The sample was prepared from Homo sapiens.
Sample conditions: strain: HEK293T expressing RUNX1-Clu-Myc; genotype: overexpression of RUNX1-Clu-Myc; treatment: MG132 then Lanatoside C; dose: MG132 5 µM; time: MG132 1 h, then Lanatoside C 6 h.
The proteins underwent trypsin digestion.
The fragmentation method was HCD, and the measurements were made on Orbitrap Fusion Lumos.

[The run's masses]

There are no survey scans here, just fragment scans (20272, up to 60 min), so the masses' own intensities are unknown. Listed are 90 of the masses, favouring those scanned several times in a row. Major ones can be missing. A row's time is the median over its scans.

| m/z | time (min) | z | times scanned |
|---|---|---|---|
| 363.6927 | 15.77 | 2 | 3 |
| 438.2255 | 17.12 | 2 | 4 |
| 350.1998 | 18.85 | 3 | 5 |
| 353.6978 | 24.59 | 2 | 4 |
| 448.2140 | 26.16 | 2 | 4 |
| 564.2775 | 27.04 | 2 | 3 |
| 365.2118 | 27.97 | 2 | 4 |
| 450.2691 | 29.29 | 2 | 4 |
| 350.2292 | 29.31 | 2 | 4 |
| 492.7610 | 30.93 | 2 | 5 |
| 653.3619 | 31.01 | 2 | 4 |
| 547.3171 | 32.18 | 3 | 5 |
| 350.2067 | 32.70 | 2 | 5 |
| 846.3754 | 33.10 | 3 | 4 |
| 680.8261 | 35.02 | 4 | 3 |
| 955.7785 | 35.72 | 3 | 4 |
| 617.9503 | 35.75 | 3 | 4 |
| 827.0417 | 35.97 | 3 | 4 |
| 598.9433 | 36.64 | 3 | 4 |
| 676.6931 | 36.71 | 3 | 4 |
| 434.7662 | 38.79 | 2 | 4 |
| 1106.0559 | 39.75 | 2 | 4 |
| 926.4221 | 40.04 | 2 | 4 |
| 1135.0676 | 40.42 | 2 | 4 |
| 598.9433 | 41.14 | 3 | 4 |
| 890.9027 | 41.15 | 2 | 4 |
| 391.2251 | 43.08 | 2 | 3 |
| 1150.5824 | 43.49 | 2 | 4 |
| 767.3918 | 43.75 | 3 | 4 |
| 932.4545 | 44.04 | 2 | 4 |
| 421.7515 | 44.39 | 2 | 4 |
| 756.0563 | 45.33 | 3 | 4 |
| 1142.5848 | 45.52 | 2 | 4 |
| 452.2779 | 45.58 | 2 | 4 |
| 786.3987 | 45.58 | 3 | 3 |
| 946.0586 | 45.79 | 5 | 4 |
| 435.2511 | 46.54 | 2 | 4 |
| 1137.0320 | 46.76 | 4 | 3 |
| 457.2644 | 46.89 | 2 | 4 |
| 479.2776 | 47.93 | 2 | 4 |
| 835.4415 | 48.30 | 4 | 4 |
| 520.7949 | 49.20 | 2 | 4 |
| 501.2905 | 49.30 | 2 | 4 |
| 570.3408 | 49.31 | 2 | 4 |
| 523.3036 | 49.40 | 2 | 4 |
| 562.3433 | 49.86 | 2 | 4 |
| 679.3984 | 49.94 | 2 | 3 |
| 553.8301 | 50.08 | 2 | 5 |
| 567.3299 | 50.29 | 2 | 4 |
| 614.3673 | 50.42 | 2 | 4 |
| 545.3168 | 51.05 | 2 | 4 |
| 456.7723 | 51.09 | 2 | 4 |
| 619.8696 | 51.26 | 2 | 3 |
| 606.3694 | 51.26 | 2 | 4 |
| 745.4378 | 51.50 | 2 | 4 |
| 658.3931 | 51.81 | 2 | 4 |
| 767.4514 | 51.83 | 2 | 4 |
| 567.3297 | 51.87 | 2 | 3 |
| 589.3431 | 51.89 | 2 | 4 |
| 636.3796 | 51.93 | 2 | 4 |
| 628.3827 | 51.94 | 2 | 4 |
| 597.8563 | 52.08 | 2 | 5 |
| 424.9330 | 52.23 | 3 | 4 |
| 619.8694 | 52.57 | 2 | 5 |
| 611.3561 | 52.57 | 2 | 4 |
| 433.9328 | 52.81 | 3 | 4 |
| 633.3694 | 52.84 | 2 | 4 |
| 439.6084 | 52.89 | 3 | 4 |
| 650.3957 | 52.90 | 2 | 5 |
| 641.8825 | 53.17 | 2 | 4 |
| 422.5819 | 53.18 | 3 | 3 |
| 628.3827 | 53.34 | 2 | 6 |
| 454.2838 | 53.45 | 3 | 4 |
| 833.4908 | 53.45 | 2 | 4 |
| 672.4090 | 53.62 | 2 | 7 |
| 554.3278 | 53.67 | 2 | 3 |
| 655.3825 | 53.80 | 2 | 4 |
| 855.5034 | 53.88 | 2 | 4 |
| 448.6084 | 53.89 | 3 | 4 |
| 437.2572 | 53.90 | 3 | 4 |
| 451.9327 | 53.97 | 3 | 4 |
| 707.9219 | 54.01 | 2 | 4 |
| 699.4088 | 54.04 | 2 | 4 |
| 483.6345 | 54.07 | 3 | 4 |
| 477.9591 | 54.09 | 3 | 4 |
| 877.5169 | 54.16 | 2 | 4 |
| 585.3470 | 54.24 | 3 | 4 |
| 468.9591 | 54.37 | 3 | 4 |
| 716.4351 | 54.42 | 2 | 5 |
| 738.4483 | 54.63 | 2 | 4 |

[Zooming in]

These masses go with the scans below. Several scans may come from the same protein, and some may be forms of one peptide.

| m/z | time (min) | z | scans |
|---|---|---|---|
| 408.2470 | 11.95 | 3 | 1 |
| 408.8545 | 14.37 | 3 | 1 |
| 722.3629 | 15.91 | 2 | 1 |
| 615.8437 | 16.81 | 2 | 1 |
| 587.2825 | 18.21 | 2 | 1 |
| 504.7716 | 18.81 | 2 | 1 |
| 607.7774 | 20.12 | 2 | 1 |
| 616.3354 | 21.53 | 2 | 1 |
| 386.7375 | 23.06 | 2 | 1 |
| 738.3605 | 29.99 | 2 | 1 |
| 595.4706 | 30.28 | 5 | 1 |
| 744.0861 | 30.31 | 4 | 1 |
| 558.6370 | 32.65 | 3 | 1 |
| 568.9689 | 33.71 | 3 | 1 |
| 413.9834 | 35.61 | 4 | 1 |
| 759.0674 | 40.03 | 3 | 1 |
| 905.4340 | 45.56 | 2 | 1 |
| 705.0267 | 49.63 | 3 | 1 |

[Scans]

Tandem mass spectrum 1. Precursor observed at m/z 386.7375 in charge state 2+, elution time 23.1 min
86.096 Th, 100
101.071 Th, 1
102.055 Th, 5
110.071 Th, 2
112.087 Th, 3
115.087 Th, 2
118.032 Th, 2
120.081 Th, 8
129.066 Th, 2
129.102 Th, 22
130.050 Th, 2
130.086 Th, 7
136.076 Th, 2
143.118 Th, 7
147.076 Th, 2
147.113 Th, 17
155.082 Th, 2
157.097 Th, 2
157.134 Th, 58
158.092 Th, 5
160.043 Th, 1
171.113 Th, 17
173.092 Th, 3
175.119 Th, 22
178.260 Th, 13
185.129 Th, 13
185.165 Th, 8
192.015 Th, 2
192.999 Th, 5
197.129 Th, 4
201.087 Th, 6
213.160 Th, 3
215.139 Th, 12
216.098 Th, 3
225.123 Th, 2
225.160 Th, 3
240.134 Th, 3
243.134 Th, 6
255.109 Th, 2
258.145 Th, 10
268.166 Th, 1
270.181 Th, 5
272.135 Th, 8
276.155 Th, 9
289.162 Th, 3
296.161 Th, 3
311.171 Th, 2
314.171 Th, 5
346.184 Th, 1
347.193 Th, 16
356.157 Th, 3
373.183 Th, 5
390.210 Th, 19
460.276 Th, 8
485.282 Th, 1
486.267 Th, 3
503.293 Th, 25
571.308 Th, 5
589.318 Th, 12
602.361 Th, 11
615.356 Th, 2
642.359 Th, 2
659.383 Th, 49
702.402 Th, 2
Peak labels:
  86.096 L/I immonium
  112.087 R-NH3 immonium
  129.102 GV-CO internal
  143.118 a2
  157.097 GV internal
  158.092 y1-NH3
  171.113 b2
  175.119 y1
  185.165 VI-CO internal
  197.129 IT-H2O internal
  213.160 VI internal
  215.139 IT internal
  216.098 TN internal
  270.181 b3
  272.135 y2-NH3
  289.162 y2
  373.183 y3-NH3
  390.210 y3
  485.282 y4-H2O
  486.267 y4-NH3
  503.293 y4
  602.361 y5
  642.359 y6-NH3
  659.383 y6
Matches:
1. IGVITNR, 0.95
Protein: Small ribosomal subunit protein eS4, X isoform (RPS4X, P62701)

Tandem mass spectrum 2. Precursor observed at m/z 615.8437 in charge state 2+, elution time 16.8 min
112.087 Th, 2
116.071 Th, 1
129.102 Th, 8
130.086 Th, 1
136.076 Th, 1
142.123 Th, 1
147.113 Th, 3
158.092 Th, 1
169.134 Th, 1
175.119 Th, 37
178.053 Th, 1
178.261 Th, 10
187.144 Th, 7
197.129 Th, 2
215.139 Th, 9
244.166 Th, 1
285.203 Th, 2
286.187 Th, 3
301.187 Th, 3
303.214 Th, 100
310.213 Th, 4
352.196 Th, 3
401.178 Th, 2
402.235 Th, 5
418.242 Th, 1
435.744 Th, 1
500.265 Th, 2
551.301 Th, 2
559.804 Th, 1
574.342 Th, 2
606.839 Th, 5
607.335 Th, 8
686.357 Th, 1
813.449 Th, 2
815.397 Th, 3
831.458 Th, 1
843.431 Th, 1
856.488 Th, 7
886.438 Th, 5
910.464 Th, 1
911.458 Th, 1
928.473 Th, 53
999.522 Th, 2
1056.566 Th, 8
Peak labels:
  112.087 R-NH3 immonium
  158.092 y1-NH3
  175.119 y1
  187.144 a2
  197.129 b2-H2O
  215.139 b2
  285.203 y2-H2O
  286.187 y2-NH3
  303.214 y2
  310.213 b3-H2O
  352.196 y5++
  401.178 ERD internal
  418.242 y3
  500.265 y8-NH3++
  574.342 y4
  606.839 precursor-H2O++
  607.335 precursor-NH3++
  686.357 y5-NH3
  813.449 b7
  815.397 y6-NH3
  886.438 y7-NH3
  910.464 b8-H2O
  928.473 b8
  999.522 y8-NH3
  1056.566 b9
Matches:
1. LTIAEERDKR, 0.99
Protein: Small ribosomal subunit protein eS4, X isoform (RPS4X, P62701) (or a close relative)

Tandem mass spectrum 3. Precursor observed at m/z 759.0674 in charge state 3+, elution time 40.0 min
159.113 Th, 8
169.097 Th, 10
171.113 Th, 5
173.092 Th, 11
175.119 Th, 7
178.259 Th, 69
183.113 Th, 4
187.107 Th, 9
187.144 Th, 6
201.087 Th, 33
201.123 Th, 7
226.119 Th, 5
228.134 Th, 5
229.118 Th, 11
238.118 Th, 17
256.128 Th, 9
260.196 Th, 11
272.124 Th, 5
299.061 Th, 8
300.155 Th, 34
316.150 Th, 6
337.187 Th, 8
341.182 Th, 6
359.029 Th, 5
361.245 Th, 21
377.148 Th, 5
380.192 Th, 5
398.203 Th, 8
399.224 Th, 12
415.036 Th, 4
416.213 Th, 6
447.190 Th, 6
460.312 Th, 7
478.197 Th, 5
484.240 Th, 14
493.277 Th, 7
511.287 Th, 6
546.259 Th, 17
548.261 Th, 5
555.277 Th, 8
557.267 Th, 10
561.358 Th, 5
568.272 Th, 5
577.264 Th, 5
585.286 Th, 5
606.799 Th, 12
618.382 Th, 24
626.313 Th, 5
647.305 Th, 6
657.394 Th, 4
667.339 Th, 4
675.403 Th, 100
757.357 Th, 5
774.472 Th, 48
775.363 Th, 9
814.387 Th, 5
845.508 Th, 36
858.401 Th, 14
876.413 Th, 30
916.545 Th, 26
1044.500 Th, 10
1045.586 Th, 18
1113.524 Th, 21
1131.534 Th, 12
Peak labels: no assignments
Matches: unassigned

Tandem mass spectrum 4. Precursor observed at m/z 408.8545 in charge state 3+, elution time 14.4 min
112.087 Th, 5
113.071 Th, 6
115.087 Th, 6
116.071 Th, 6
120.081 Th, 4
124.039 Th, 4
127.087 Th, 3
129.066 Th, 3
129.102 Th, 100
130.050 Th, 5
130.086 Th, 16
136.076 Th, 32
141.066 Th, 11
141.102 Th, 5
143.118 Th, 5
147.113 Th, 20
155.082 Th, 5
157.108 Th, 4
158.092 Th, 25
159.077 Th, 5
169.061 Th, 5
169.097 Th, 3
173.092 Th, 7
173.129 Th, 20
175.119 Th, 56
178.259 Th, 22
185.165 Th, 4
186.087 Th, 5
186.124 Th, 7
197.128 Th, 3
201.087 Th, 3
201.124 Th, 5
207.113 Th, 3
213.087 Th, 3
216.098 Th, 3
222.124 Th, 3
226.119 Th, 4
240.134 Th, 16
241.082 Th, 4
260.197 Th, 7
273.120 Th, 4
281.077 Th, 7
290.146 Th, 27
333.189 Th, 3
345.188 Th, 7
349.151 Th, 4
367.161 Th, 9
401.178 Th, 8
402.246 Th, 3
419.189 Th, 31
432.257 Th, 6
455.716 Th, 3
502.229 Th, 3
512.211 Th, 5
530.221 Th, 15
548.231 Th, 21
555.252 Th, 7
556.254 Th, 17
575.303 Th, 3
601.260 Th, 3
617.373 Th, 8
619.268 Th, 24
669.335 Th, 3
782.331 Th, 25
Peak labels:
  112.087 R-NH3 immonium
  136.076 Y immonium
  157.108 y1-H2O
  158.092 a2
  169.061 b2-NH3
  173.092 AE-CO internal
  175.119 y1
  186.087 b2
  201.087 AE internal
  273.120 y2-NH3
  290.146 y2
  401.178 y3-H2O
  419.189 y3
  455.716 y7++
  530.221 y4-H2O
  548.231 y4
  601.260 y5-H2O
  619.268 y5
  782.331 y6
Matches:
1. NAEKYAEEDR, 0.99
Protein: Stress-70 protein, mitochondrial (HSPA9, P38646)

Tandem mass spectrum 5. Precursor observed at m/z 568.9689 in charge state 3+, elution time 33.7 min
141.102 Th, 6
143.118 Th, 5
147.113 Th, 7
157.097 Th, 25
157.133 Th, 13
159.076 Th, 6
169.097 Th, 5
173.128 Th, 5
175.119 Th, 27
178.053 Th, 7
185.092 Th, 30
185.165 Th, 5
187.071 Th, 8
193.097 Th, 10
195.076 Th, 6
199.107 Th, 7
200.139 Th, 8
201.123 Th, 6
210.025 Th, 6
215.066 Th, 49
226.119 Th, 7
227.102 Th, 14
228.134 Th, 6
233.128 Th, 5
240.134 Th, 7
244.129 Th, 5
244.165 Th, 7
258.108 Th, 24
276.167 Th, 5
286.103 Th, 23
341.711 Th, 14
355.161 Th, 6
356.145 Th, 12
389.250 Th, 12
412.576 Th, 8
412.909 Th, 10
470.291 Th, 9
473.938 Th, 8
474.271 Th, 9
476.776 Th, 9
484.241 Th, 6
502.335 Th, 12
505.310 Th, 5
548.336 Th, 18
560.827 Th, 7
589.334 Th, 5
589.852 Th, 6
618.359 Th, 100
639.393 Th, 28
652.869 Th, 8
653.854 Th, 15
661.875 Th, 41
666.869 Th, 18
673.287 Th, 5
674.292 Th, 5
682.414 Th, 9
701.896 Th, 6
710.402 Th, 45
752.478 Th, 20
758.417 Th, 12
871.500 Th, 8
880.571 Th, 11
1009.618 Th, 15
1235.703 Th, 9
Peak labels:
  141.102 AP-CO internal
  157.097 PS-CO internal
  169.097 AP internal
  175.119 y1
  185.092 PS internal
  187.071 a2
  199.107 PE-CO internal
  215.066 b2
  227.102 PE internal
  258.108 a3
  276.167 y2
  286.103 b3
  356.145 PEE internal
  389.250 y3
  473.938 y12+++
  474.271 y12+++ M+1
  484.241 PEEK internal
  502.335 y4
  505.310 y8++
  560.827 y9-H2O++
  618.359 y10++
  639.393 y5
  652.869 y11-H2O++
  661.875 y11++
  710.402 y12++
  752.478 y6
  880.571 y7
  1009.618 y8
  1235.703 y10
Matches:
1. (+42.01)-GDAPSPEEKLHLITR, 0.99
Protein: Tyrosine--tRNA ligase, cytoplasmic (YARS1, P54577)

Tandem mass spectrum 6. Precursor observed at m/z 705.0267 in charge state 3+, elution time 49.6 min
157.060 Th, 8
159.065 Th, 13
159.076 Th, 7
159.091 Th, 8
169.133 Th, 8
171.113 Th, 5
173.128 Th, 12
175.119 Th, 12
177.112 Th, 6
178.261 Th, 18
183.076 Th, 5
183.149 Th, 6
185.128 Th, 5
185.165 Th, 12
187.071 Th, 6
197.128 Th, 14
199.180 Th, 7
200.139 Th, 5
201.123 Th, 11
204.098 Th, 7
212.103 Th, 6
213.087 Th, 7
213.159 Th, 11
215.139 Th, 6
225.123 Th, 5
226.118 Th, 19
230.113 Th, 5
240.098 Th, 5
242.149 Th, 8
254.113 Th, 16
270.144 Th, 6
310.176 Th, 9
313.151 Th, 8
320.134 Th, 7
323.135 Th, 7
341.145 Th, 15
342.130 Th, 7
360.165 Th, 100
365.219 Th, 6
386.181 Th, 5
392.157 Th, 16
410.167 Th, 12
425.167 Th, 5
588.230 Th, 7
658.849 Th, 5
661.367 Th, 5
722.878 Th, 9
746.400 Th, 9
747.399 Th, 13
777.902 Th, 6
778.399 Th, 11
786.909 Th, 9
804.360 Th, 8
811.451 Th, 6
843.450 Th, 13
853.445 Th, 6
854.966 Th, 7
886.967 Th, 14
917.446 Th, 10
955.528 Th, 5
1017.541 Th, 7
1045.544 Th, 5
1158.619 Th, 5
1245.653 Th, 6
Peak labels:
  183.076 b2
  212.103 AAS-H2O internal
  226.118 a3
  230.113 AAS internal
  254.113 b3
  310.176 y2
  313.151 a4
  323.135 b4-H2O
  341.145 b4
  410.167 b5-H2O
  658.849 y11++
  722.878 y12++
  777.902 y13-H2O++
  778.399 y13-NH3++
  786.909 y13++
  804.360 y6
  811.451 y14-CH4SO++
  843.450 y14++
  853.445 y7-CH4SO
  854.966 y15-CH4SO++
  886.967 y15++
  917.446 y7
  1045.544 y8
  1158.619 y9
  1245.653 y10
Matches:
1. (-17.03)-QAASSLQQASLKLFEM(+15.99)AYK, 0.99
Protein: Stress-70 protein, mitochondrial (HSPA9, P38646)

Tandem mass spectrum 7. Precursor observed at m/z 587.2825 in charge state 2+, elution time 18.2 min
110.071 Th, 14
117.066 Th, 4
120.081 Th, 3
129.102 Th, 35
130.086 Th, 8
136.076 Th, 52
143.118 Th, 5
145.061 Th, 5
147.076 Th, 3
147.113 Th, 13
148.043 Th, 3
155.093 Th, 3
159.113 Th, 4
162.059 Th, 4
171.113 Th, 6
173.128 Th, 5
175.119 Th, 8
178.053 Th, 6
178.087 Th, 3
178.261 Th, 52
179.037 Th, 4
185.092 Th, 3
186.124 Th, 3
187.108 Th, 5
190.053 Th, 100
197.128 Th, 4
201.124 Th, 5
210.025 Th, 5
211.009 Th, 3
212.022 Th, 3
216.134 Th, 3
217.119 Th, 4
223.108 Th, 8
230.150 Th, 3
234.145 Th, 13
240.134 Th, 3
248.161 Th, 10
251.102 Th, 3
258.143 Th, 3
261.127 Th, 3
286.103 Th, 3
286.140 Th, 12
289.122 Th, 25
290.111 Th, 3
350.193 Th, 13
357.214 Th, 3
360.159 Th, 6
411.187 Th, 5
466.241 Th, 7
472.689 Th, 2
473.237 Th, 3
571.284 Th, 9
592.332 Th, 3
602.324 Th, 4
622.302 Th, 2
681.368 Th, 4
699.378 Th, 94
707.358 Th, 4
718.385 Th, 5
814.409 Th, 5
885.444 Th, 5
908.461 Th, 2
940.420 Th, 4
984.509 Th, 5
Peak labels:
  129.102 y1-H2O
  130.086 y1-NH3
  143.118 VA-CO internal
  147.113 y1
  162.059 a1
  171.113 VA internal
  190.053 b1
  216.134 y2-H2O
  217.119 y2-NH3
  234.145 y2
  261.127 a2
  286.140 VAD internal
  289.122 b2
  350.193 y6++
  360.159 b3
  411.187 b4-CH4SO
  466.241 DPPR internal
  602.324 y5
  681.368 y6-H2O
  699.378 y6
  814.409 y7
  885.444 y8
  940.420 b8
  984.509 y9
Matches:
1. (+42.01)-M(+15.99)VADPPRDSK, 0.99
Protein: Neutral amino acid transporter B(0) (SLC1A5, Q15758)

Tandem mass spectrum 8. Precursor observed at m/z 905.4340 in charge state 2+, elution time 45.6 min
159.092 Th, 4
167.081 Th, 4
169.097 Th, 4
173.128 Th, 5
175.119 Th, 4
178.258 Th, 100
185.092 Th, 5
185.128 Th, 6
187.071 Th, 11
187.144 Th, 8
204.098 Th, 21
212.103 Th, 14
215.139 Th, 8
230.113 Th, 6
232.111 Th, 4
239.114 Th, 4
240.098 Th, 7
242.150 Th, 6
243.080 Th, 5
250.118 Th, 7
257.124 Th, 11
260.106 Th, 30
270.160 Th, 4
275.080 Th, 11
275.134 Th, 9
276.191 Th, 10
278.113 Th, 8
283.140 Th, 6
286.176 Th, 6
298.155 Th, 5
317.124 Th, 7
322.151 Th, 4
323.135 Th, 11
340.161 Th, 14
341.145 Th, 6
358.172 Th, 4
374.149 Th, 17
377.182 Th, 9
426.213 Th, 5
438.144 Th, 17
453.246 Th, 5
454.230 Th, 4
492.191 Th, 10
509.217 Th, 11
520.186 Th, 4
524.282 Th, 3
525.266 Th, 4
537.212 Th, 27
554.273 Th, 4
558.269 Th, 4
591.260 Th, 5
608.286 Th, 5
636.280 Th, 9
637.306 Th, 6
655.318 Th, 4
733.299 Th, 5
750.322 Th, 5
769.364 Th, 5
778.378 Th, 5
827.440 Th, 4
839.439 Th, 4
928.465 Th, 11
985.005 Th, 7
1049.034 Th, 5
Peak labels:
  159.092 W immonium
  187.071 y2-NH3
  204.098 y2
  232.111 a2
  257.124 y3-H2O
  260.106 b2
  275.134 y3
  286.176 TIA internal
  340.161 QQT-H2O internal
  358.172 QQT internal
  374.149 b3
  377.182 NYV internal
  438.144 C(+57.02)NY internal
  509.217 a4
  520.186 b4-NH3
  537.212 b4
  558.269 NW(+15.99)IQ internal
  608.286 a5
  636.280 b5
  733.299 b6-NH3
  750.322 b6
Matches:
1. VC(+57.02)NYVNW(+15.99)IQQTIAAN, 0.65
Protein: Trypsin (P00761, Sus scrofa), a common contaminant, if the peptide is right

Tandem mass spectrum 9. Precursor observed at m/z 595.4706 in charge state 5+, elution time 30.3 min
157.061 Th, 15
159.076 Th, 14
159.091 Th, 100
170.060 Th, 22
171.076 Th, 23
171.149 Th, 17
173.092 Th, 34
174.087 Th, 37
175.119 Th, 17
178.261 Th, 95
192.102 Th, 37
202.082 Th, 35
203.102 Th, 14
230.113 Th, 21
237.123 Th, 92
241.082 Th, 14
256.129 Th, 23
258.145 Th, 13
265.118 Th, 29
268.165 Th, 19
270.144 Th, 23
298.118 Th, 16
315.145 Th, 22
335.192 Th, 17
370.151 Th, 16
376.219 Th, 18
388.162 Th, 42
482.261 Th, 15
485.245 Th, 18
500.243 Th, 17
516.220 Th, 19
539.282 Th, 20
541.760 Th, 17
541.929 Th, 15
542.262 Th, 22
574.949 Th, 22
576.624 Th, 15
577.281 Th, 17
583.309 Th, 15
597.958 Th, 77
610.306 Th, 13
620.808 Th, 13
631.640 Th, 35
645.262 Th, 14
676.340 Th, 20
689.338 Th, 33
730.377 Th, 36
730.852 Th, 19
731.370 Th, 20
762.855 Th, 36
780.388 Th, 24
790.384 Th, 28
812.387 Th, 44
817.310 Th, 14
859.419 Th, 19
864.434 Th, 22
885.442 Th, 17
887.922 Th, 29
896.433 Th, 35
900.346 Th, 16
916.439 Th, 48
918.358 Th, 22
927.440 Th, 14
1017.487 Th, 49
Peak labels:
  159.091 W immonium
  258.145 y2-NH3
  270.144 y4++
  298.118 b2-H2O
  376.219 y3
  539.282 y4
  620.808 y10++
  676.340 y5
  689.338 y11++
  790.384 y6
  927.440 y7
Matches:
1. EWQRGDVFTC(+57.02)SVMHEALHNHYTQK, 0.85

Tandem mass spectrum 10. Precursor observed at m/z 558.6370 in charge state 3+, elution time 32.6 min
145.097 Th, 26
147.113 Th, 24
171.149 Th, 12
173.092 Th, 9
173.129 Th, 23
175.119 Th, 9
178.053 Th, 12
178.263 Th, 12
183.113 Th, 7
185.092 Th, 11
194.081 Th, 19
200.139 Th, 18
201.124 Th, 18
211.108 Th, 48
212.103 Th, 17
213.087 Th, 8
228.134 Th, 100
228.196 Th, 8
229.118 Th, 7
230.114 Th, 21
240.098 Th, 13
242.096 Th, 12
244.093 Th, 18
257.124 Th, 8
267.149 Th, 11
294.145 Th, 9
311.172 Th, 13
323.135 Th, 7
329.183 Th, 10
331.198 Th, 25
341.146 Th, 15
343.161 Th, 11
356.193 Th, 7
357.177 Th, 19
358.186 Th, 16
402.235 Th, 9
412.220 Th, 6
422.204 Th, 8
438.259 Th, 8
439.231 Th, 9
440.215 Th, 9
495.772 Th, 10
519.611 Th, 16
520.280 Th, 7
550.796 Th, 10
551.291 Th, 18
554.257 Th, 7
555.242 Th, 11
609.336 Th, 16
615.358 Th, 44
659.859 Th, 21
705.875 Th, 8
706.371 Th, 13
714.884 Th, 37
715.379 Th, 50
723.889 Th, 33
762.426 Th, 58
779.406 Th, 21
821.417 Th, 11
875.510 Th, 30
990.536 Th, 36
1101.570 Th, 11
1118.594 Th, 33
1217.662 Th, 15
Peak labels:
  147.113 y1
  173.129 TV-CO internal
  183.113 TV-H2O internal
  185.092 PS internal
  200.139 a2
  201.124 TV internal
  211.108 b2-NH3
  212.103 QT-H2O internal
  228.134 b2
  229.118 DL internal
  230.114 QT internal
  244.093 QD internal
  257.124 QQ internal
  311.172 QTV-H2O internal
  329.183 QTV internal
  331.198 y3
  343.161 VQD internal
  356.193 b3
  357.177 QDL internal
  402.235 y4
  438.259 y8++
  439.231 b4-H2O
  440.215 b4-NH3
  495.772 y9++
  550.796 y10-H2O++
  551.291 y10-NH3++
  609.336 y11++
  615.358 y6
  659.859 y12++
  714.884 y13-H2O++
  715.379 y13-NH3++
  723.889 y13++
  762.426 y7
  779.406 y14-NH3++
  875.510 y8
  990.536 y9
  1101.570 y10-NH3
  1118.594 y10
  1217.662 y11
Matches:
1. VQQTVQDLFGRAPSK, 0.99
Protein: Stress-70 protein, mitochondrial (HSPA9, P38646)

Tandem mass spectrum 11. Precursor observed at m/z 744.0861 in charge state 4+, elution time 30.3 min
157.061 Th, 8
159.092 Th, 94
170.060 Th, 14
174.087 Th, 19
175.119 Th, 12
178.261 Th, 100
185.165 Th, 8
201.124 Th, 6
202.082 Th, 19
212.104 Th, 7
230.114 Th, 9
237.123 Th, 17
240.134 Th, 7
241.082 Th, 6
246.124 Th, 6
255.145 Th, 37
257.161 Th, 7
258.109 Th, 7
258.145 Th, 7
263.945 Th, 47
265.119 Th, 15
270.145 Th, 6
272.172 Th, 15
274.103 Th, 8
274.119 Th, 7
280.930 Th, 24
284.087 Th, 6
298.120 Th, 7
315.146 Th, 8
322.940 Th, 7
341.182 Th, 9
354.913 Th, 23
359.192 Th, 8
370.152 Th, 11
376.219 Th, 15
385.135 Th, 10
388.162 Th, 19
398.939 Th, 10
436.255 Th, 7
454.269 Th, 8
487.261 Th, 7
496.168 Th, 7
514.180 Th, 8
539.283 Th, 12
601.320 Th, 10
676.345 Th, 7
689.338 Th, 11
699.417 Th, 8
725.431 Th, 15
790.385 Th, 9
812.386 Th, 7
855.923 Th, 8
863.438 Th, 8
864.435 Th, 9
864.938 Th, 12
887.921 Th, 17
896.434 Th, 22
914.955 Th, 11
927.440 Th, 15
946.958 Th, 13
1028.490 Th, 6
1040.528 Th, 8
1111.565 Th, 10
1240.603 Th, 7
Same neutral mass as scan 9, at another charge and at about the same time. Shared peaks include that scan's y3, y4, y4++, y5, y6, y7 and y11++.
Peak labels:
  159.092 W immonium
  257.161 y2-H2O
  258.145 y2-NH3
  270.145 y4++
  298.120 b2-H2O
  359.192 y3-NH3
  376.219 y3
  539.283 y4
  676.345 y5
  689.338 y11++
  790.385 y6
  927.440 y7
  1040.528 y8
  1111.565 y9
  1240.603 y10
Matches:
1. EWQRGDVFTC(+57.02)SVMHEALHNHYTQK, 0.90

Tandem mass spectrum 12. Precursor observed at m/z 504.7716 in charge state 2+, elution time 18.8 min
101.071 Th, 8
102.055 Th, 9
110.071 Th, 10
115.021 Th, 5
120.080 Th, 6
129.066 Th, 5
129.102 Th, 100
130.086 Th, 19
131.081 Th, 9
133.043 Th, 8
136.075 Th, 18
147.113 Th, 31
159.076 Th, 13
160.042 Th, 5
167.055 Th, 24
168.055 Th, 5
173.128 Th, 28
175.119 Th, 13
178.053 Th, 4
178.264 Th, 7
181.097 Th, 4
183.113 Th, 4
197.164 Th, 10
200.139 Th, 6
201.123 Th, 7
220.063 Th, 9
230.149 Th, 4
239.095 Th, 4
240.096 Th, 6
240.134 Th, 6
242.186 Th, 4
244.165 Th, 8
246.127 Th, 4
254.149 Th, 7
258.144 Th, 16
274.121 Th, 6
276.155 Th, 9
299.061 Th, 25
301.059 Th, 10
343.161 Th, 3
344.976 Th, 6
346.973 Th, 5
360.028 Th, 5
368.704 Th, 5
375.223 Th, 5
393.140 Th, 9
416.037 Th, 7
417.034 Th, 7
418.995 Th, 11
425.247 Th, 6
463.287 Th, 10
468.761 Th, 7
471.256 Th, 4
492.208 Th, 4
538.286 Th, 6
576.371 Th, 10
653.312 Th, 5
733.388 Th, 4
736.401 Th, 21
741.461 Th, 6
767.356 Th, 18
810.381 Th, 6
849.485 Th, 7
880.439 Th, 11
Peak labels:
  102.055 E immonium
  129.102 y1-H2O
  130.086 y1-NH3
  136.075 Y immonium
  147.113 y1
  242.186 b2
  258.144 y2-H2O
  276.155 y2
  343.161 IND internal
  375.223 y3
  393.140 NDY internal
  471.256 b4
  492.208 NDYV internal
  538.286 y4
  653.312 y5
  733.388 b6
  767.356 y6
  880.439 y7
Matches:
1. KINDYVEK, 0.99
Protein: Alpha-1-antiproteinase (SERPINA1, P34955, Bos taurus), a common contaminant

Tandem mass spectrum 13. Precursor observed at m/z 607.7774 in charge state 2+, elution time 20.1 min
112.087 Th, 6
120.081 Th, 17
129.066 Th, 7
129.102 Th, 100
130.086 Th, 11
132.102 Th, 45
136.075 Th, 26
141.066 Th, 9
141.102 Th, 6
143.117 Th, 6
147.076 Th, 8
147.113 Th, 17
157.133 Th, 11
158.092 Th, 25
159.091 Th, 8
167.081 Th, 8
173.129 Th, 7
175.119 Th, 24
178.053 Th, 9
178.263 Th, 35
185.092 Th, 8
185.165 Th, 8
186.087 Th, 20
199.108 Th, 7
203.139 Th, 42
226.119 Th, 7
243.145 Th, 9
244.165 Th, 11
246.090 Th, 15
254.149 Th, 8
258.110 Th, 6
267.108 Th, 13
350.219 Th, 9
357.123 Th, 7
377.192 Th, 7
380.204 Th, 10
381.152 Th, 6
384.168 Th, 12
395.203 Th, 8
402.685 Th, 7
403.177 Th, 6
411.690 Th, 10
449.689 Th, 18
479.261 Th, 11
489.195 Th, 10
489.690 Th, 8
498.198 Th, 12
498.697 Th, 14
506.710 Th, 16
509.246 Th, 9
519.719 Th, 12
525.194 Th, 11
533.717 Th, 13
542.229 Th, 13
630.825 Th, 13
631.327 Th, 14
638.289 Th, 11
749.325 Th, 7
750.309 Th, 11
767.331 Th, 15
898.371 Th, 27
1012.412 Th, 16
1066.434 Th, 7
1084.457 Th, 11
Peak labels:
  132.102 y1
  203.139 y2
  226.119 b2-NH3
  243.145 b2
  380.204 b3
  381.152 NHE internal
  384.168 b6++
  449.689 b7++
  498.198 b8-NH3++
  498.697 b8-NH3++ M+1
  506.710 b8++
  509.246 b4
  525.194 HEEE internal
  533.717 b9-NH3++
  542.229 b9++
  638.289 b5
  749.325 b6-H2O
  750.309 b6-NH3
  767.331 b6
  898.371 b7
  1012.412 b8
  1066.434 b9-NH3
Matches:
1. KNHEEEMNAL, 0.99
Protein: Keratin, type I cytoskeletal 14 (KRT14, P02533) (or a close relative), a common contaminant

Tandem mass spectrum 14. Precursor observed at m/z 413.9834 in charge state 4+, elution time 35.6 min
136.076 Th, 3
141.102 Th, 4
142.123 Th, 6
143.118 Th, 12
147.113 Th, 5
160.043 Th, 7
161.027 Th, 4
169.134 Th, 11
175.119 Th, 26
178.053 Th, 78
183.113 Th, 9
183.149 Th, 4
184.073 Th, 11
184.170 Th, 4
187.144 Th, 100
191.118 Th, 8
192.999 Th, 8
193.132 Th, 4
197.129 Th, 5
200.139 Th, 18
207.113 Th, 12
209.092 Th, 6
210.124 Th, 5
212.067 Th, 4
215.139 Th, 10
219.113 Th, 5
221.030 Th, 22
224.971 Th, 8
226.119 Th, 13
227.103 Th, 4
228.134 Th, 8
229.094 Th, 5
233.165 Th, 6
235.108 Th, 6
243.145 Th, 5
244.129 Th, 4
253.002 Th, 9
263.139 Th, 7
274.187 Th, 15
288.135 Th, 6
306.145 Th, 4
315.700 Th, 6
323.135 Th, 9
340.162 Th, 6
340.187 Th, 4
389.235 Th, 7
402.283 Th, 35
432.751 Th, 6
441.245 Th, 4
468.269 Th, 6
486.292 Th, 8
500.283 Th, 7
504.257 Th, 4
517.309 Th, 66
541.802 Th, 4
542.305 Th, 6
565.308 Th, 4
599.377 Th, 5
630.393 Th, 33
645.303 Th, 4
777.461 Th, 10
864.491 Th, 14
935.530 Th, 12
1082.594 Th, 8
Peak labels:
  175.119 y1
  187.144 a2
  191.118 FA-CO internal
  193.132 y3-NH3++
  197.129 b2-H2O
  200.139 LN-CO internal
  207.113 SF-CO internal
  215.139 b2
  219.113 FA internal
  228.134 LN internal
  229.094 NN internal
  235.108 SF internal
  243.145 NK internal
  244.129 DK internal
  274.187 y2
  288.135 FAS-H2O internal
  306.145 FAS internal
  315.700 y5++
  389.235 y6++
  402.283 y3
  432.751 y7++
  468.269 y8++
  500.283 y4-NH3
  504.257 NNKF internal
  517.309 y4
  541.802 y9++
  630.393 y5
  777.461 y6
  864.491 y7
  935.530 y8
  1082.594 y9
Matches:
1. TLNNKFASFIDKVR, 0.99
Protein: Keratin, type II cytoskeletal 2 epidermal (KRT2, P35908) (or a close relative), a common contaminant

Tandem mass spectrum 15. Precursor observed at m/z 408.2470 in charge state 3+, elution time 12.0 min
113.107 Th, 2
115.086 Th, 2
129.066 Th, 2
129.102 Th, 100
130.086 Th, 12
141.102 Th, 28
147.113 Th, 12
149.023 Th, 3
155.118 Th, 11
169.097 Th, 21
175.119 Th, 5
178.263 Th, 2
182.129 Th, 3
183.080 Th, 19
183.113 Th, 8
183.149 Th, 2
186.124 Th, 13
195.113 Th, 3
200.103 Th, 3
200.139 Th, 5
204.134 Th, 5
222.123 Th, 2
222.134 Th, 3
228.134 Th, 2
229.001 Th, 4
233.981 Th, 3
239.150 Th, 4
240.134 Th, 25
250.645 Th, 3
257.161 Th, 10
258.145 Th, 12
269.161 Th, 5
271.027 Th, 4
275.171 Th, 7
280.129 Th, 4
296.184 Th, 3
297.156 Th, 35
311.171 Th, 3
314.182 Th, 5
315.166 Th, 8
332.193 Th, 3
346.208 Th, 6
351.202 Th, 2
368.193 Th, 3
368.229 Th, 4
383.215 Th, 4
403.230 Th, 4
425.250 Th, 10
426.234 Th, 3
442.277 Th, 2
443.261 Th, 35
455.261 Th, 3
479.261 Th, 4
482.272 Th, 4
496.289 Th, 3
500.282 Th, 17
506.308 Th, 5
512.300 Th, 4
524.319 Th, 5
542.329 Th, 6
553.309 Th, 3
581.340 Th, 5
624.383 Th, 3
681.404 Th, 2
Peak labels:
  129.102 y1-H2O
  130.086 y1-NH3
  147.113 y1
  182.129 b2-H2O
  183.113 b2-NH3
  200.139 b2
  222.134 y4++
  240.134 b5-NH3++
  257.161 y2-H2O
  258.145 y2-NH3
  275.171 y2
  297.156 PAQ internal
  346.208 y3
  351.202 b4-NH3
  368.193 APAQ internal
  368.229 b4
  425.250 y4-H2O
  426.234 y4-NH3
  443.261 y4
  455.261 y8-NH3++
  479.261 b5-NH3
  482.272 PAQK(+57.02) internal
  496.289 b5
  512.300 y9++
  542.329 y5
  581.340 PAQK(+57.02)V internal
  681.404 b6
Matches:
1. KAPAQK(+57.02)VPAQK, 0.75
Protein: Large ribosomal subunit protein eL14 (RPL14, P50914), if the peptide is right

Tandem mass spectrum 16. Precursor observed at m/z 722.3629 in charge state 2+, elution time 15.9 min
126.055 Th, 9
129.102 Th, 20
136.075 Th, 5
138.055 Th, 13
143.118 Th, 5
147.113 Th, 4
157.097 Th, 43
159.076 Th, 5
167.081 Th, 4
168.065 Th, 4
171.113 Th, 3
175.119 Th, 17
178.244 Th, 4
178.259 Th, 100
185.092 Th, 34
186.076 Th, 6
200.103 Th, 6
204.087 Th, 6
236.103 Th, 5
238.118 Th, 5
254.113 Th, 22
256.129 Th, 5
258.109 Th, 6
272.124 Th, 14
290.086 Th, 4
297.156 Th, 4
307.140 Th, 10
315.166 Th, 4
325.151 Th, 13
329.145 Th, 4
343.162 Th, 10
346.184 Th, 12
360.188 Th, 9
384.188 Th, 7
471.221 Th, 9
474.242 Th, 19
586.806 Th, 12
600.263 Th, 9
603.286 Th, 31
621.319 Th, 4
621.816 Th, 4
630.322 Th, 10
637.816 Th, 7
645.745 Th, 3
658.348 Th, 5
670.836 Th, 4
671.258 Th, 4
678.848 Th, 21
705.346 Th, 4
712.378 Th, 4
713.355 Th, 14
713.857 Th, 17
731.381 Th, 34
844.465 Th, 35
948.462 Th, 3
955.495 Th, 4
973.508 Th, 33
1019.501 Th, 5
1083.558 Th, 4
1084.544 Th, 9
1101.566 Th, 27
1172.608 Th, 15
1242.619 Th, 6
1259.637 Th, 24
Peak labels:
  157.097 a2
  159.076 SA internal
  167.081 b2-H2O
  175.119 y1
  185.092 b2
  200.103 AQ internal
  238.118 PSA-H2O internal
  254.113 b3-H2O
  256.129 PSA internal
  258.109 QE internal
  272.124 b3
  315.166 a4
  325.151 b4-H2O
  329.145 AQE internal
  343.162 b4
  346.184 y3
  384.188 PSAQ internal
  471.221 b5
  474.242 y4
  586.806 y10++
  600.263 b6
  603.286 y5
  621.319 y11-H2O++
  621.816 y11-H2O++ M+1
  630.322 y11++
  678.848 y12++
  713.857 precursor-NH3++
  731.381 y6
  844.465 y7
  955.495 y8-H2O
  973.508 y8
  1083.558 y9-H2O
  1084.544 y9-NH3
  1101.566 y9
  1172.608 y10
  1242.619 y11-NH3
  1259.637 y11
Matches:
1. SPSAQELKEQGNR, 0.99
Protein: E3 ubiquitin-protein ligase CHIP (STUB1, Q9UNE7)

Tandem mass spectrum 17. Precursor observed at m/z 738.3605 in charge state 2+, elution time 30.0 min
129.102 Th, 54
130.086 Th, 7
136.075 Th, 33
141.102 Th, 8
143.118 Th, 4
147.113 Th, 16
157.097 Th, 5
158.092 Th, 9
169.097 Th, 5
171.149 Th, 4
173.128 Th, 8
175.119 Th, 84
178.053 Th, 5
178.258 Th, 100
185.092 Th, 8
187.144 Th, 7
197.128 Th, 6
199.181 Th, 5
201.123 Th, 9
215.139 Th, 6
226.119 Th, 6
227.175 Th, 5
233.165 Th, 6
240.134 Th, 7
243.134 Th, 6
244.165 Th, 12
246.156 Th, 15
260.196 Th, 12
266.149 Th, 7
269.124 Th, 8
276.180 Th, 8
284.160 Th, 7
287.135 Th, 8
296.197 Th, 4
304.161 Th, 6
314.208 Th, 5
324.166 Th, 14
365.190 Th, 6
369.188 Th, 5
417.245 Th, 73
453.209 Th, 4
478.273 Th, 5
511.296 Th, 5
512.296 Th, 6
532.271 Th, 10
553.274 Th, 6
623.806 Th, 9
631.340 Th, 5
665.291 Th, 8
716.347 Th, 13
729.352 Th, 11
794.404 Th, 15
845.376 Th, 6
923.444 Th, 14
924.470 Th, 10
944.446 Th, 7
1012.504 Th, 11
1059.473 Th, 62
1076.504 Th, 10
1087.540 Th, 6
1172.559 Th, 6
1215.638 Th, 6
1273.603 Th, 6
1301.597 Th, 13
Peak labels:
  136.075 Y immonium
  158.092 y1-NH3
  175.119 y1
  185.092 a2
  215.139 LE-CO internal
  243.134 LE internal
  287.135 y2-NH3
  304.161 y2
  417.245 y3
  532.271 y4
  553.274 b5
  623.806 y10-NH3++
  631.340 y5
  665.291 b6-NH3
  729.352 precursor-H2O++
  794.404 y6
  845.376 b7
  923.444 y7
  944.446 b8
  1059.473 b9
  1172.559 b10
  1273.603 a11
  1301.597 b11
Matches:
1. (-17.03)-QTPSREYVDLER, 0.99
Protein: Core-binding factor subunit beta (CBFB, Q13951)

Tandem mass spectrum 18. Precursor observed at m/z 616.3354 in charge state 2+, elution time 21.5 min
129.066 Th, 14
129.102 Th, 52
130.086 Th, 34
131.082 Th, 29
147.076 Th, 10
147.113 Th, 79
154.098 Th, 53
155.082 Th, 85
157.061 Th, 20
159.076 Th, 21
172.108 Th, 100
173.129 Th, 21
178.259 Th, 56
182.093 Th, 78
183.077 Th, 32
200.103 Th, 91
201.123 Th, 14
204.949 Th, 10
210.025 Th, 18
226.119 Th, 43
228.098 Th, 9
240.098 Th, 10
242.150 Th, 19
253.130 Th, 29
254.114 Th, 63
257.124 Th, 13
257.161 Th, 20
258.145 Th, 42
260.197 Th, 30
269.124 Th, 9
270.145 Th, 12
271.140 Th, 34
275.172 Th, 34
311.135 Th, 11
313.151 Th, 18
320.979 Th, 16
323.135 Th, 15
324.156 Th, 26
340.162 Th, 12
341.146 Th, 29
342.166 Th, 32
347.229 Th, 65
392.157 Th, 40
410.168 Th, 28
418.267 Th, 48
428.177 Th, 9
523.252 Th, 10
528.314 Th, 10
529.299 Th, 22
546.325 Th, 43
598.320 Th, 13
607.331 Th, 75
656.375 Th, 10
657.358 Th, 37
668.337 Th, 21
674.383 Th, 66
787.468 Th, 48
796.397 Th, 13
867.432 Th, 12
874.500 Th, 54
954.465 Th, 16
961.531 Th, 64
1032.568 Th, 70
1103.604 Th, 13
Peak labels:
  129.102 y1-H2O
  130.086 y1-NH3
  131.082 AS-CO internal
  147.113 y1
  159.076 AS internal
  172.108 a2
  173.129 SL-CO internal
  182.093 b2-H2O
  183.077 b2-NH3
  200.103 b2
  201.123 SL internal
  242.150 LQ internal
  253.130 b3-H2O
  254.114 b3-NH3
  257.124 QQ internal
  260.197 y2
  271.140 b3
  340.162 b4-H2O
  341.146 b4-NH3
  347.229 y3
  418.267 y4
  428.177 b5-NH3
  528.314 y5-H2O
  529.299 y5-NH3
  546.325 y5
  607.331 precursor-H2O++
  656.375 y6-H2O
  657.358 y6-NH3
  668.337 b7-H2O
  674.383 y6
  787.468 y7
  796.397 b8-H2O
  867.432 b9-H2O
  874.500 y8
  954.465 b10-H2O
  961.531 y9
  1032.568 y10
  1103.604 y11
Matches:
1. QAASSLQQASLK, 0.99
Protein: Stress-70 protein, mitochondrial (HSPA9, P38646)

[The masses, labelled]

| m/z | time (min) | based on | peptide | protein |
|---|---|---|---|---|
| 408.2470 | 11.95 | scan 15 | KAPAQK(+57.02)VPAQK (uncertain) | RPL14, if the peptide is right |
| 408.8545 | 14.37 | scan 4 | NAEKYAEEDR | HSPA9 |
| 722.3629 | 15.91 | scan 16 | SPSAQELKEQGNR | STUB1 |
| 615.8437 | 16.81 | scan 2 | LTIAEERDKR | RPS4X (or a close relative) |
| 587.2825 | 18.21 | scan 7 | (+42.01)-M(+15.99)VADPPRDSK | SLC1A5 |
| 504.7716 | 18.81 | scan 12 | KINDYVEK | SERPINA1 of Bos taurus, a contaminant |
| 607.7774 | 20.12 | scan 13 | KNHEEEMNAL | KRT14 (or a close relative), a contaminant |
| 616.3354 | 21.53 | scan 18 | QAASSLQQASLK | HSPA9 |
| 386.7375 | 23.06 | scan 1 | IGVITNR | RPS4X |
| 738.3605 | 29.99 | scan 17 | (-17.03)-QTPSREYVDLER | CBFB |
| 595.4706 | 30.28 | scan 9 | EWQRGDVFTC(+57.02)SVMHEALHNHYTQK | - |
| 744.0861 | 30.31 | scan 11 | EWQRGDVFTC(+57.02)SVMHEALHNHYTQK | - |
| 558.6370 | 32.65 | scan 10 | VQQTVQDLFGRAPSK | HSPA9 |
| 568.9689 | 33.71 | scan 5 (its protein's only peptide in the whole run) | (+42.01)-GDAPSPEEKLHLITR | YARS1 (rests on one peptide) |
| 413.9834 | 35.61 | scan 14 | TLNNKFASFIDKVR | KRT2 (or a close relative), a contaminant |
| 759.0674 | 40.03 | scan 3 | unknown | - |
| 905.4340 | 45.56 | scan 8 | VC(+57.02)NYVNW(+15.99)IQQTIAAN (uncertain) | Trypsin (P00761) of Sus scrofa, a contaminant, if the peptide is right |
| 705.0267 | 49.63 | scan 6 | (-17.03)-QAASSLQQASLKLFEM(+15.99)AYK | HSPA9 |

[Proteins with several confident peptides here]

- Scans 1 and 2: 2 peptides of Small ribosomal subunit protein eS4, X isoform (RPS4X, P62701). These scans cover residues 192-198 and 246-255 of its 263 residues. 1 of the peptides could also come from a close relative.
- Scans 4, 6, 10 and 18: 4 peptides of Stress-70 protein, mitochondrial (HSPA9, P38646). These scans cover residues 395-409, 564-573 and 635-653 of its 679 residues.